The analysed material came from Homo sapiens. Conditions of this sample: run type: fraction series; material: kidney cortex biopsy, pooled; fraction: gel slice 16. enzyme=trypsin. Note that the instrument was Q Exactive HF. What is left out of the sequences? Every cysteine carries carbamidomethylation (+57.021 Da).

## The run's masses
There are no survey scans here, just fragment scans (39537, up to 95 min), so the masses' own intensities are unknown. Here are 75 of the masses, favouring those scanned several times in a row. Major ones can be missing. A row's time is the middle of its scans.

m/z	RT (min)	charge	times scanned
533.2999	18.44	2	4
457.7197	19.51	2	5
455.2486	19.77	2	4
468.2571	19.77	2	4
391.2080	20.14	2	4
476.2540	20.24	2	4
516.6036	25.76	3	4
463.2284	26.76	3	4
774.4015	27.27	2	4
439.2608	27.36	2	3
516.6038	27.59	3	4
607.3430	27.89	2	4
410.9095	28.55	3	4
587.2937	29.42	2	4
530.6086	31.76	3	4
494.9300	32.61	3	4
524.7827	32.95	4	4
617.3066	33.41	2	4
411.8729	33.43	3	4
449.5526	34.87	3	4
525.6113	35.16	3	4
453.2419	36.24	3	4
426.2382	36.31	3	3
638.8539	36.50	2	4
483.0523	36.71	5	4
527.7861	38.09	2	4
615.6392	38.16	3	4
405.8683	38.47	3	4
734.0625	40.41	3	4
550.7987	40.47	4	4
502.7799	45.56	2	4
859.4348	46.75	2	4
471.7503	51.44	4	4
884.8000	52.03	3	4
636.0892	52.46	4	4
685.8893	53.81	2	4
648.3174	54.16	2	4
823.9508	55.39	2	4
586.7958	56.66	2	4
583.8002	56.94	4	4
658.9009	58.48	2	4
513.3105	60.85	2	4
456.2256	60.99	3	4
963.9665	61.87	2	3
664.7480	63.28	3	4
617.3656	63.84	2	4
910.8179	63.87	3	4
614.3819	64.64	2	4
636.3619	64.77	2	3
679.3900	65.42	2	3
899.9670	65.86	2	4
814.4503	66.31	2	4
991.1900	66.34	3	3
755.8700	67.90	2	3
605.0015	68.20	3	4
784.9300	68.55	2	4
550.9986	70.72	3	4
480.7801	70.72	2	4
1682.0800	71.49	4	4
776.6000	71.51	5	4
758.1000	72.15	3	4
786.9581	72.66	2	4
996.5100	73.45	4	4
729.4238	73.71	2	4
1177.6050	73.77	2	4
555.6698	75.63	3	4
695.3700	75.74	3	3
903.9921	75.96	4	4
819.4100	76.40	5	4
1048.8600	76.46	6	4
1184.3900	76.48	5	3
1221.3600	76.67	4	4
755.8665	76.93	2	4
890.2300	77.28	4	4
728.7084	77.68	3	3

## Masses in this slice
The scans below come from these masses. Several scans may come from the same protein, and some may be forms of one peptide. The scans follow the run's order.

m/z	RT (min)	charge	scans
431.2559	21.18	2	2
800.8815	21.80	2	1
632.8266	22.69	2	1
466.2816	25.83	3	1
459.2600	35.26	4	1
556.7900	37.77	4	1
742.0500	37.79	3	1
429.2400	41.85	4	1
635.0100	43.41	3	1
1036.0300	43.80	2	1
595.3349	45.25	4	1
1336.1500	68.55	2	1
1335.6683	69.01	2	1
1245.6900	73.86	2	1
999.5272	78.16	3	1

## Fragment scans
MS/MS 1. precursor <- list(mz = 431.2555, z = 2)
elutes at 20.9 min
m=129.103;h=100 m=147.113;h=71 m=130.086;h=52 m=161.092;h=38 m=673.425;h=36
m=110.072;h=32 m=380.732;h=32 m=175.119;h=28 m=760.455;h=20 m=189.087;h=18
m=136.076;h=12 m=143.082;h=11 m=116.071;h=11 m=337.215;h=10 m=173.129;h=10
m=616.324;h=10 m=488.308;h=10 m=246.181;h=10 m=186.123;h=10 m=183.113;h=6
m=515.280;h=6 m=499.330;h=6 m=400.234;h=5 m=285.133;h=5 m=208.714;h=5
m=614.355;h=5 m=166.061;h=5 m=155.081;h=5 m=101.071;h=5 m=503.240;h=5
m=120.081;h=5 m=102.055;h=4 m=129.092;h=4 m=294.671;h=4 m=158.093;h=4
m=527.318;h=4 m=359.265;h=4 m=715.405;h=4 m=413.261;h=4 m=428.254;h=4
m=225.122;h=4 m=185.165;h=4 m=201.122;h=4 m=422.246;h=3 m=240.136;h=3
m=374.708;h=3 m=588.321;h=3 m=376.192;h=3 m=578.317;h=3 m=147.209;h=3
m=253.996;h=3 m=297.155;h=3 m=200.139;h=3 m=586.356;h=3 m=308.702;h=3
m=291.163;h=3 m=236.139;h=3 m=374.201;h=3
Candidate peptides:
#1 TSGKELVK [99%]
Source protein: Transcription elongation factor, mitochondrial (TEFM, Q96QE5)
Peak identities: 147.113 y(1); 246.181 y(2); 359.265 y(3); 488.308 y(4); 308.702 y(5)++; 673.425 y(6); 337.215 y(6)++; 760.455 y(7); 380.732 y(7)++; 189.087 b(2); 374.201 b(4); 503.240 b(5); 616.324 b(6); 715.405 b(7); 129.103 y(1)-H2O; 130.086 y(1)-NH3; 161.092 a(2); 422.246 parent-H2O++; 186.123 int(GK); 102.055 imm E

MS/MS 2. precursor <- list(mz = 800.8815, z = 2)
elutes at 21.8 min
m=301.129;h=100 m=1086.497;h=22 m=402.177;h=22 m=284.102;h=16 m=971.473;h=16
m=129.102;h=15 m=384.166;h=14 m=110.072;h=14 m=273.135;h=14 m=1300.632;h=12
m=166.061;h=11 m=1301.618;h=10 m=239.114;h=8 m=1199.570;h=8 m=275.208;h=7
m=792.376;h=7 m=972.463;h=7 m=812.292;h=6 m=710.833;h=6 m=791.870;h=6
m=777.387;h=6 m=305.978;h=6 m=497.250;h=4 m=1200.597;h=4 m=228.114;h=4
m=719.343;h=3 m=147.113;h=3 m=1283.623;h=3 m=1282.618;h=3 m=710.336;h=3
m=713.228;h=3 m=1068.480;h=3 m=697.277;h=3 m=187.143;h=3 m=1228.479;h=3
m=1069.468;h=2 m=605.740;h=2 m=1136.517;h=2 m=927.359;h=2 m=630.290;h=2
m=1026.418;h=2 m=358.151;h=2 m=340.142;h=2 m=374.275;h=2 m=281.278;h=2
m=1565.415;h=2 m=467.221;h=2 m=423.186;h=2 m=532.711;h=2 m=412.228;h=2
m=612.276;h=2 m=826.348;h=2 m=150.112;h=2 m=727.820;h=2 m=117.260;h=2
Candidate peptides: no reliable match

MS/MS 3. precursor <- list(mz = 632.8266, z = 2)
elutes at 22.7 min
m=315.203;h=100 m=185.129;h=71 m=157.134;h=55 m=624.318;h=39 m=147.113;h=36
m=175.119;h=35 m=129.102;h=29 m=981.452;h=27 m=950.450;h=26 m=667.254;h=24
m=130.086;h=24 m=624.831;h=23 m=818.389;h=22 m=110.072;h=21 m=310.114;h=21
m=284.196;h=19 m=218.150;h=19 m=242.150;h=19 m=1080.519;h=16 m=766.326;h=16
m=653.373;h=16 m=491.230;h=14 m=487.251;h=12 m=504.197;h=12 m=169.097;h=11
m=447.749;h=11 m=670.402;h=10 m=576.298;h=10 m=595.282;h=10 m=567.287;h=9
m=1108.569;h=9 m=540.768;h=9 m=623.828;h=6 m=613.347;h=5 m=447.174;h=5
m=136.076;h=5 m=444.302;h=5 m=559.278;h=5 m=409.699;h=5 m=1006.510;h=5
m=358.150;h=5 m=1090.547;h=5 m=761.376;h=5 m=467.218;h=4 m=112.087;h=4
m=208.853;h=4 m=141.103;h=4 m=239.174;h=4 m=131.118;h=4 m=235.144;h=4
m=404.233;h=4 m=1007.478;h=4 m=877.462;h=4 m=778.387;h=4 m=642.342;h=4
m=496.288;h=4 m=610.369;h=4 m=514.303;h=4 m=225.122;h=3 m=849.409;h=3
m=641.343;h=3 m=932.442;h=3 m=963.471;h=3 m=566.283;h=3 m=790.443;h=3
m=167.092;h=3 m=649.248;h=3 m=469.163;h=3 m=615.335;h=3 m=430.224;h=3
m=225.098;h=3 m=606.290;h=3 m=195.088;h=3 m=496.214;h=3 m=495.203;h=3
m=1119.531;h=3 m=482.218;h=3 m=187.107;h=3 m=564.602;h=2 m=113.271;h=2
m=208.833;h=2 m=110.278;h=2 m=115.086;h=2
Candidate peptides:
#1 ALVYGHHGDPAK [99%]
Source protein: Enoyl-[acyl-carrier-protein] reductase, mitochondrial (MECR, Q9BV79)
Peak identities: 147.113 y(1); 218.150 y(2); 315.203 y(3); 430.224 y(4); 487.251 y(5); 624.318 y(6); 761.376 y(7); 818.389 y(8); 409.699 y(8)++; 981.452 y(9); 491.230 y(9)++; 1080.519 y(10); 540.768 y(10)++; 185.129 b(2); 284.196 b(3); 641.343 b(6); 950.450 b(9); 129.102 y(1)-H2O; 130.086 y(1)-NH3; 606.290 y(6)-H2O; 482.218 y(9)-H2O++; 932.442 b(9)-H2O; 157.134 a(2); 613.347 a(6); 623.828 parent-H2O++; 141.103 int(PA-CO); 167.092 int(GH-CO); 169.097 int(PA); 195.088 int(GH); 310.114 int(HGD); 358.150 int(YGH); 447.174 int(HHGD); 110.072 imm H; 136.076 imm Y

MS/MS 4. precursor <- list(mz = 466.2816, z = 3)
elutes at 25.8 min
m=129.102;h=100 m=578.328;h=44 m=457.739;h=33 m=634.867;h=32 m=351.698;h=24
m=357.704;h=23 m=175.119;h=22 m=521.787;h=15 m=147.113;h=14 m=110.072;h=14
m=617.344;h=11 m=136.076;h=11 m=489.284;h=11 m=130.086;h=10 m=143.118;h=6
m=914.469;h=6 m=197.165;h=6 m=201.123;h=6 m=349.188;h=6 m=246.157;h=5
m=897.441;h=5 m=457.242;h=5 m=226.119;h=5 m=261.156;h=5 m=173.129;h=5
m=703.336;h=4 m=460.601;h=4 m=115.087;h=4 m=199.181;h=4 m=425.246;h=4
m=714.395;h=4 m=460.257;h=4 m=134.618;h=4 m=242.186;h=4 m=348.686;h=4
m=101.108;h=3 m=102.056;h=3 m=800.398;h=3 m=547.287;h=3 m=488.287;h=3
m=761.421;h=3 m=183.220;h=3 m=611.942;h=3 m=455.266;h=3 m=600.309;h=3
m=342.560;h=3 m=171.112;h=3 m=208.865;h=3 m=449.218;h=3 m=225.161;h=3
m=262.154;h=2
Candidate peptides:
#1 KLLKPDIERER [99%]
Source protein: Transcription elongation factor, mitochondrial (TEFM, Q96QE5)
Peak identities: 175.119 y(1); 460.257 y(3); 351.698 y(5)++; 914.469 y(7); 457.739 y(7)++; 521.787 y(8)++; 578.328 y(9)++; 634.867 y(10)++; 242.186 b(2); 800.398 y(6)-NH3; 897.441 y(7)-NH3; 225.161 b(2)-NH3; 101.108 a(1); 460.601 parent-NH3+++; 102.056 imm E

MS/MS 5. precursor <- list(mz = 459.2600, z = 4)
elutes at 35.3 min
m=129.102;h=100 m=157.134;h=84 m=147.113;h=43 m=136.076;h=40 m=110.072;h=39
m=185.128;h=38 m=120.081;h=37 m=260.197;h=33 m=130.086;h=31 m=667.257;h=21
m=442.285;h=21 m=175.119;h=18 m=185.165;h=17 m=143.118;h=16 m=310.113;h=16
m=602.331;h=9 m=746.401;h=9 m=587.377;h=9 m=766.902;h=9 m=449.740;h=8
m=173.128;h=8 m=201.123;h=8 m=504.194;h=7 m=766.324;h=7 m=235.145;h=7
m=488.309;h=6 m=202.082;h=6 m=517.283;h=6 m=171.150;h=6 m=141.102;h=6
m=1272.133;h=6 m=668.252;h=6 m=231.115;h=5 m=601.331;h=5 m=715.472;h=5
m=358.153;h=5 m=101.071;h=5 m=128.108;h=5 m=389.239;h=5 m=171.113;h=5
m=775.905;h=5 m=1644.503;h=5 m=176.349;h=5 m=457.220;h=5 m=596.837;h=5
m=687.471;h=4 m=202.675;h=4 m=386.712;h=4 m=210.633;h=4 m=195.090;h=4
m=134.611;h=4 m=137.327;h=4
Candidate peptides:
#1 ALVYGHHGDPAKVVELK isolated at M+1 [99%]
Source protein: Enoyl-[acyl-carrier-protein] reductase, mitochondrial (MECR, Q9BV79)
Peak identities: 147.113 y(1); 260.197 y(2); 389.239 y(3); 488.309 y(4); 587.377 y(5); 715.472 y(6); 442.285 y(8)++; 596.837 y(11)++; 517.283 y(14)+++; 185.128 b(2); 129.102 y(1)-H2O; 130.086 y(1)-NH3; 766.902 y(14)-NH3++; 157.134 a(2); 195.090 int(GH); 310.113 int(HGD); 358.153 int(YGH); 457.220 int(VYGH); 110.072 imm H; 136.076 imm Y

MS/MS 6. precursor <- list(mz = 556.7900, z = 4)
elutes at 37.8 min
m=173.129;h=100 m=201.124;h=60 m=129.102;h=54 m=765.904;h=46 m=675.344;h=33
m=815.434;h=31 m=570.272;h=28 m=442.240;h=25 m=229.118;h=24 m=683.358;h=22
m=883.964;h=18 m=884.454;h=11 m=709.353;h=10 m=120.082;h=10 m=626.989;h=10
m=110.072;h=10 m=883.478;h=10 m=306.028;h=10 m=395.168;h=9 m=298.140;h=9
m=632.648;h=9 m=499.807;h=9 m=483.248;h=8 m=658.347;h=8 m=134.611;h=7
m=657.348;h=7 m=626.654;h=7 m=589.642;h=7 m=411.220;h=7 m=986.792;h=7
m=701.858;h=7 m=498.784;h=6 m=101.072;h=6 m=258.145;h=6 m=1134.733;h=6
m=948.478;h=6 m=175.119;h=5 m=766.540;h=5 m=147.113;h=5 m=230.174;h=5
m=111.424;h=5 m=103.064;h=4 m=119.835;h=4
Candidate peptides:
#1 SLGAEHVITEEELRRPEMK [90%]
Source protein: Enoyl-[acyl-carrier-protein] reductase, mitochondrial (MECR, Q9BV79)
Peak identities: 147.113 y(1); 709.353 y(11)++; 765.904 y(12)++; 815.434 y(13)++; 883.964 y(14)++; 589.642 y(14)+++; 948.478 y(15)++; 632.648 y(15)+++; 675.344 y(17)+++; 201.124 b(2); 258.145 b(3); 298.140 b(6)++; 129.102 y(1)-H2O; 173.129 a(2); 395.168 int(GAEH); 110.072 imm H

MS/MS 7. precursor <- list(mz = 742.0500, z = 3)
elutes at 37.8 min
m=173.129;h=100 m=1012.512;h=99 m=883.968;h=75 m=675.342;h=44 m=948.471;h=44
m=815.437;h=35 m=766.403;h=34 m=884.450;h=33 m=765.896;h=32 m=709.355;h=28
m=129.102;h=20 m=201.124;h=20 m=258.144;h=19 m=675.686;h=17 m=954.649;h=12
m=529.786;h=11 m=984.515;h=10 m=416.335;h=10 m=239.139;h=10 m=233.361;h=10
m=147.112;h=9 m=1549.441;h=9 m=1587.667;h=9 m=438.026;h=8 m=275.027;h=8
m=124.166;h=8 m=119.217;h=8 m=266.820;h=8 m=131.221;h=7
Same neutral mass as scan 6, at another charge and at about the same time. Shared peaks include that scan's b(3), y(1), y(11)++, y(12)++, y(13)++, y(14)++, y(15)++ and y(17)+++.
Candidate peptides:
#1 SLGAEHVITEEELRRPEMK [99%]
Source protein: Enoyl-[acyl-carrier-protein] reductase, mitochondrial (MECR, Q9BV79)
Peak identities: 147.112 y(1); 529.786 y(8)++; 709.355 y(11)++; 765.896 y(12)++; 815.437 y(13)++; 883.968 y(14)++; 948.471 y(15)++; 1012.512 y(17)++; 675.342 y(17)+++; 201.124 b(2); 258.144 b(3); 129.102 y(1)-H2O; 173.129 a(2); 766.403 y(12)++ iso1

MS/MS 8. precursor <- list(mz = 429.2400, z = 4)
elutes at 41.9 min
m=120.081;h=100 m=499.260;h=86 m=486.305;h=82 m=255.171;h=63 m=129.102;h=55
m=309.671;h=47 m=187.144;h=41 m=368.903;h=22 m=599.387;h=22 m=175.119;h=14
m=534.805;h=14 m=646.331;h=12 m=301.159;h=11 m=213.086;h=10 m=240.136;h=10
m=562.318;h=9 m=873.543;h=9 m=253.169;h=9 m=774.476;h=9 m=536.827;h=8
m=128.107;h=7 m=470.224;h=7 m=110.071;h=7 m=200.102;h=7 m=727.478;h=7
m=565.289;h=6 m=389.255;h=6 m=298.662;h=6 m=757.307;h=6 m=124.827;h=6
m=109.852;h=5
Candidate peptides:
#1 LRNDFPDEKIPTLR [90%]
Source protein: Glycerophosphodiester phosphodiesterase 1 (GDE1, Q9NZC3)
Peak identities: 175.119 y(1); 389.255 y(3); 486.305 y(4); 599.387 y(5); 727.478 y(6); 534.805 y(9)++; 499.260 b(4); 646.331 b(5); 253.169 b(2)-NH3; 213.086 int(PD); 470.224 int(PDEK); 120.081 imm F

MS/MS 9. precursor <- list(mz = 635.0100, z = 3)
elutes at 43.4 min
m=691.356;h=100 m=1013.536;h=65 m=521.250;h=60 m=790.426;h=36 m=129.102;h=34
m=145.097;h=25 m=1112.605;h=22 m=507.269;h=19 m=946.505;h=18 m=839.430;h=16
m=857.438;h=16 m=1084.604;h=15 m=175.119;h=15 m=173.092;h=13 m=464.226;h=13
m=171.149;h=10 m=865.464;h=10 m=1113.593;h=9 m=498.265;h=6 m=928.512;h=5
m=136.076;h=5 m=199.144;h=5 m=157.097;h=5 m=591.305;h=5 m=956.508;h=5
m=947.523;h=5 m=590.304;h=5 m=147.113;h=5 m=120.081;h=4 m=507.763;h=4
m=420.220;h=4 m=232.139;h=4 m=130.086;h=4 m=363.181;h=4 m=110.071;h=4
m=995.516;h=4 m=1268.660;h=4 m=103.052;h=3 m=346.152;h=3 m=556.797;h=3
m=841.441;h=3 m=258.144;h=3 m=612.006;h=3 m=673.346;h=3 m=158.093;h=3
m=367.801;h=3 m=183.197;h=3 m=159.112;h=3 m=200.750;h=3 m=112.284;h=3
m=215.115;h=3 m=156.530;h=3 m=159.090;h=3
Candidate peptides: none found

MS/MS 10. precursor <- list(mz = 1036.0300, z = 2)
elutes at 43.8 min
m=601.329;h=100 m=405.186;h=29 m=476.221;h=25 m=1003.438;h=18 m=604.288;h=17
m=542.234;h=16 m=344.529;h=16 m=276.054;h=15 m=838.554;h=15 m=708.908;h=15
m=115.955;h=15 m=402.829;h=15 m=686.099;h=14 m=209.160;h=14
Candidate peptides:
#1 [Gln->pyro-Glu]-QGVHAAGAAEAGPLASVPAQSAK [60%]
Source protein: Zinc finger CCCH-type antiviral protein 1-like (ZC3HAV1L, Q96H79), if the peptide is right
Peak identities: 601.329 y(6); 405.186 b(4); 476.221 b(5); 604.288 b(7)

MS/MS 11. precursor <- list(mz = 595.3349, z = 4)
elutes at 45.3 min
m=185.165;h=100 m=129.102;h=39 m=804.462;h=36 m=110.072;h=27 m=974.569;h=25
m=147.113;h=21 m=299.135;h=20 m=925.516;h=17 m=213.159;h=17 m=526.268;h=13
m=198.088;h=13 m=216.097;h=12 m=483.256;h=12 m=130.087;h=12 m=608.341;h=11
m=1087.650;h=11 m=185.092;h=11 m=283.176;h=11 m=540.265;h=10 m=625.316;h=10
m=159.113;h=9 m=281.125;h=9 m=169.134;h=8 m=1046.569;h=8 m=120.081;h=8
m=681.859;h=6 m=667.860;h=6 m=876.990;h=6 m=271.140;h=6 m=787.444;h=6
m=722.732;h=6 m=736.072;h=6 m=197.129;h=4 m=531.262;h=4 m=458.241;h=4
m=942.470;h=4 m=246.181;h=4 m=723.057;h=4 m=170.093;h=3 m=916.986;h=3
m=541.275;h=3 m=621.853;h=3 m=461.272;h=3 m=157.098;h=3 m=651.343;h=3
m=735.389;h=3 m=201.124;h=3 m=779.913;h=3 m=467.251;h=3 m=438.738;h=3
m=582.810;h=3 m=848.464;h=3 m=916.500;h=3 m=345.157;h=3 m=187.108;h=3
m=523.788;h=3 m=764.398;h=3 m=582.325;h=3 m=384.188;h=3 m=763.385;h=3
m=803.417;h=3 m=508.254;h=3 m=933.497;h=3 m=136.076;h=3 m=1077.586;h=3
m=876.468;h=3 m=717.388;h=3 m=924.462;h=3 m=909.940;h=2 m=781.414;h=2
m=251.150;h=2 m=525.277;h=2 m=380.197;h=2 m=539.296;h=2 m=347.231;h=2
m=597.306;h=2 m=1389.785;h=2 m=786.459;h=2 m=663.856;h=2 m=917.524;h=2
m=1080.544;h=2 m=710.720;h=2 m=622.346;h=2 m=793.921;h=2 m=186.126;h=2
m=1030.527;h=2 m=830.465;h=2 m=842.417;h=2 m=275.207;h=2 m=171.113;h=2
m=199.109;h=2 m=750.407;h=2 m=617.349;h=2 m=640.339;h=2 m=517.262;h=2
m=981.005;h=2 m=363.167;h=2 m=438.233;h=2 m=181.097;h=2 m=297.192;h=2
Candidate peptides:
#1 LVGGTTPGKGGQTHLGLPVFNTVK [99%]
Source protein: Succinate--CoA ligase [ADP/GDP-forming] subunit alpha, mitochondrial (SUCLG1, P53597)
Peak identities: 147.113 y(1); 246.181 y(2); 347.231 y(3); 461.272 y(4); 608.341 y(5); 804.462 y(7); 974.569 y(9); 1087.650 y(10); 876.990 y(17)++; 617.349 y(18)+++; 722.732 y(22)+++; 213.159 b(2); 925.516 b(11); 129.102 y(1)-H2O; 130.087 y(1)-NH3; 786.459 y(7)-H2O; 787.444 y(7)-NH3; 1046.569 y(21)-NH3++; 185.165 a(2); 157.098 int(VG); 169.134 int(PV-CO); 171.113 int(LG); 181.097 int(TP-H2O); 186.126 int(GK); 197.129 int(PV); 198.088 int(NT-H2O); 199.109 int(TP); 201.124 int(TV); 216.097 int(NT); 251.150 int(HL); 283.176 int(PGK); 345.157 int(FNT-H2O); 363.167 int(FNT); 458.241 int(PVFN); 525.277 int(PGKGGQ); 110.072 imm H; 120.081 imm F

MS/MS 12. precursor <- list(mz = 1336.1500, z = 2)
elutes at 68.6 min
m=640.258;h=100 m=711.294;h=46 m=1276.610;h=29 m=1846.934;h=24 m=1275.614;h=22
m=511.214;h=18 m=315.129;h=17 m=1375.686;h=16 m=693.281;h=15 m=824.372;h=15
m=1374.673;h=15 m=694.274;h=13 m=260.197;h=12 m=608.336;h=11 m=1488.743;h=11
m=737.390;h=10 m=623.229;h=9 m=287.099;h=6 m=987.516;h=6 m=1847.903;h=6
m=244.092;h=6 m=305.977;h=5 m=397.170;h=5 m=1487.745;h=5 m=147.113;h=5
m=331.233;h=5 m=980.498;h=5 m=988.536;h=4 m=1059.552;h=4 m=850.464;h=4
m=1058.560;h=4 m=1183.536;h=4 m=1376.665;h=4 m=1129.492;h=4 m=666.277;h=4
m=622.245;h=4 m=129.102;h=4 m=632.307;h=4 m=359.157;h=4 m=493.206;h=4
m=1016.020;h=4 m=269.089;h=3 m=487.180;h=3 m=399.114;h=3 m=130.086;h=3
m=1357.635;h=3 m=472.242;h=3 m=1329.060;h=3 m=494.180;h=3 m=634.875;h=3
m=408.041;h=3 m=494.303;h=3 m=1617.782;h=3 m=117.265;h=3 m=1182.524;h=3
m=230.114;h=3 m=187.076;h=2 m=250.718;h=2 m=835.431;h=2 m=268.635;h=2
Candidate peptides:
#1 CYLEQKTVCGENLPPLTYDQLK isolated at M+2 [45%]
#2 NDIASHPPVEGSYAPRRGEFCIAK [15%]
Another sequence also explains some of the peaks.
Source protein: Lanosterol 14-alpha demethylase (CYP51A1, Q16850), if the peptide is right
Peak identities for the first candidate: 147.113 y(1); 260.197 y(2); 1487.745 y(13); 1847.903 y(16); 694.274 b(5); 1182.524 b(9); 129.102 y(1)-H2O; 130.086 y(1)-NH3; 1183.536 b(9) iso1; 1488.743 y(13) iso1

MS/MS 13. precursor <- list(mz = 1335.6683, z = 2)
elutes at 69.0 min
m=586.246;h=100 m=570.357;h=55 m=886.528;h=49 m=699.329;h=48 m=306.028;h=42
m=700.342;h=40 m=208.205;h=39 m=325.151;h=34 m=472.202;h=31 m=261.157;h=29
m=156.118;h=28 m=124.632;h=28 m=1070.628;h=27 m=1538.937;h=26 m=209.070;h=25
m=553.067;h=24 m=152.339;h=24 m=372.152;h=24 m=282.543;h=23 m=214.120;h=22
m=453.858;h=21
Candidate peptides:
#1 [Delta:H(2)C(2)]-TSQENISFETMYDVLSTKPVLNK [40%]
Source protein: Acid ceramidase (ASAH1, Q13510), if the peptide is right
Peak identities: 261.157 y(2); 570.357 y(5); 886.528 y(8); 472.202 b(4); 586.246 b(5); 699.329 b(6); 325.151 b(3)-H2O; 372.152 int(QEN)

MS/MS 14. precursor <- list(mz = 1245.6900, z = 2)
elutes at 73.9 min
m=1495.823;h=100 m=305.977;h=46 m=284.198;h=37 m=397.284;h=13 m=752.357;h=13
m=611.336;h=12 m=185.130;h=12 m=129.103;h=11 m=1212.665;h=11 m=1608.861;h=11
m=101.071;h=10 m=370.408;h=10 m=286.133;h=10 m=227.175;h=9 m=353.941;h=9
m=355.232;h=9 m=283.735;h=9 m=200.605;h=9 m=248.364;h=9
Candidate peptides:
#1 LLQDQGLNIPSVVNFQIISTYK [60%]
Source protein: Zinc finger CCCH-type antiviral protein 1-like (ZC3HAV1L, Q96H79), if the peptide is right
Peak identities: 611.336 y(5); 1212.665 y(10); 1495.823 y(13); 227.175 b(2); 355.232 b(3); 129.103 y(1)-H2O; 101.071 imm Q

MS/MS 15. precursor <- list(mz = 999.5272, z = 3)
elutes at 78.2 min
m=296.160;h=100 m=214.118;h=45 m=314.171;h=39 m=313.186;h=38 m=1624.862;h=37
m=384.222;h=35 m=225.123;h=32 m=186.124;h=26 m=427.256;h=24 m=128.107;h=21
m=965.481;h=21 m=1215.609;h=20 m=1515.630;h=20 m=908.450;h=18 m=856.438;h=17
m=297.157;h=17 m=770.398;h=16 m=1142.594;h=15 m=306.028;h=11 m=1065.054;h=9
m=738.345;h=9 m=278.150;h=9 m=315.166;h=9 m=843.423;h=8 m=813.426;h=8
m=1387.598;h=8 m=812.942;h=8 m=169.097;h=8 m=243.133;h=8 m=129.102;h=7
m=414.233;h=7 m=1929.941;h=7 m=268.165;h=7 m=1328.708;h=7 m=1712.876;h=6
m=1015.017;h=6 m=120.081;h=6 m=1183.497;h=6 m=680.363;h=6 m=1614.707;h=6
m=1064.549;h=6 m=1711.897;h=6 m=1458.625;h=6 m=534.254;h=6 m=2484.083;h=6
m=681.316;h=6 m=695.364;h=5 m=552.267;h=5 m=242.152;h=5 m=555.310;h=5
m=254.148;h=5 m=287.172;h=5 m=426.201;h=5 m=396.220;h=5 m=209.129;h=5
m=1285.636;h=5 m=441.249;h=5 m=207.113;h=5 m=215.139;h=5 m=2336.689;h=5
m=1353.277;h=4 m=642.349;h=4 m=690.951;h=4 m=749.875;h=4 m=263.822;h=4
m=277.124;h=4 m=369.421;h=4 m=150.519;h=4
Candidate peptides:
#1 [Acetyl]-ISALQSAGVVVSMSPAQLGTTIYKEFEK [90%]
Source protein: Succinate--CoA ligase [ADP/GDP-forming] subunit alpha, mitochondrial (SUCLG1, P53597)
Peak identities: 552.267 y(4); 680.363 y(5); 843.423 y(6); 1215.609 y(10); 1328.708 y(11); 1624.862 y(14); 812.942 y(14)++; 1711.897 y(15); 856.438 y(15)++; 1929.941 y(17); 965.481 y(17)++; 1015.017 y(18)++; 1064.549 y(19)++; 1142.594 y(21)++; 243.133 b(2); 314.171 b(3); 427.256 b(4); 555.310 b(5); 642.349 b(6); 770.398 b(8); 129.102 y(1)-H2O; 534.254 y(4)-H2O; 225.123 b(2)-H2O; 296.160 b(3)-H2O; 695.364 b(7)-H2O; 128.107 a(1); 215.139 a(2); 169.097 int(PA); 242.152 int(LQ); 297.157 int(PAQ); 313.186 int(ALQ); 315.166 int(SAGV); 120.081 imm F; 1065.054 y(19)++ iso1

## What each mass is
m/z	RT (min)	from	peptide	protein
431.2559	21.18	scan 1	TSGKELVK	TEFM
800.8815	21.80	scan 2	unlabelled	-
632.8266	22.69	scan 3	ALVYGHHGDPAK	MECR
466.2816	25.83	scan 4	KLLKPDIERER	TEFM
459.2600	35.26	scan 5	ALVYGHHGDPAKVVELK isolated at M+1	MECR
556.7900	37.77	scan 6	SLGAEHVITEEELRRPEMK	MECR
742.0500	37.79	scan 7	SLGAEHVITEEELRRPEMK	MECR
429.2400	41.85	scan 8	LRNDFPDEKIPTLR	GDE1
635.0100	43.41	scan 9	unlabelled	-
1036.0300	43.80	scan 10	[Gln->pyro-Glu]-QGVHAAGAAEAGPLASVPAQSAK (uncertain)	ZC3HAV1L, if the peptide is right
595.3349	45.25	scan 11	LVGGTTPGKGGQTHLGLPVFNTVK	SUCLG1
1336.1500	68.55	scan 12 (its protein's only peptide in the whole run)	CYLEQKTVCGENLPPLTYDQLK isolated at M+2 (only a guess)	CYP51A1, if the peptide is right (rests on one peptide)
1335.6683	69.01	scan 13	[Delta:H(2)C(2)]-TSQENISFETMYDVLSTKPVLNK (only a guess)	ASAH1, if the peptide is right
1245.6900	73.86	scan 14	LLQDQGLNIPSVVNFQIISTYK (uncertain)	ZC3HAV1L, if the peptide is right
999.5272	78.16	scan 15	[Acetyl]-ISALQSAGVVVSMSPAQLGTTIYKEFEK	SUCLG1

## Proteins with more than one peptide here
- Scans 1 and 4: 2 peptides of Transcription elongation factor, mitochondrial (TEFM, Q96QE5). These scans cover residues 153-163 and 294-301 of its 360 residues.
- Scans 3, 5, 6 and 7: 3 peptides of Enoyl-[acyl-carrier-protein] reductase, mitochondrial (MECR, Q9BV79). These scans cover residues 45-61 and 230-248 of its 373 residues.
- Scans 11 and 15: 2 peptides of Succinate--CoA ligase [ADP/GDP-forming] subunit alpha, mitochondrial (SUCLG1, P53597). These scans cover residues 82-105 and 315-342 of its 346 residues.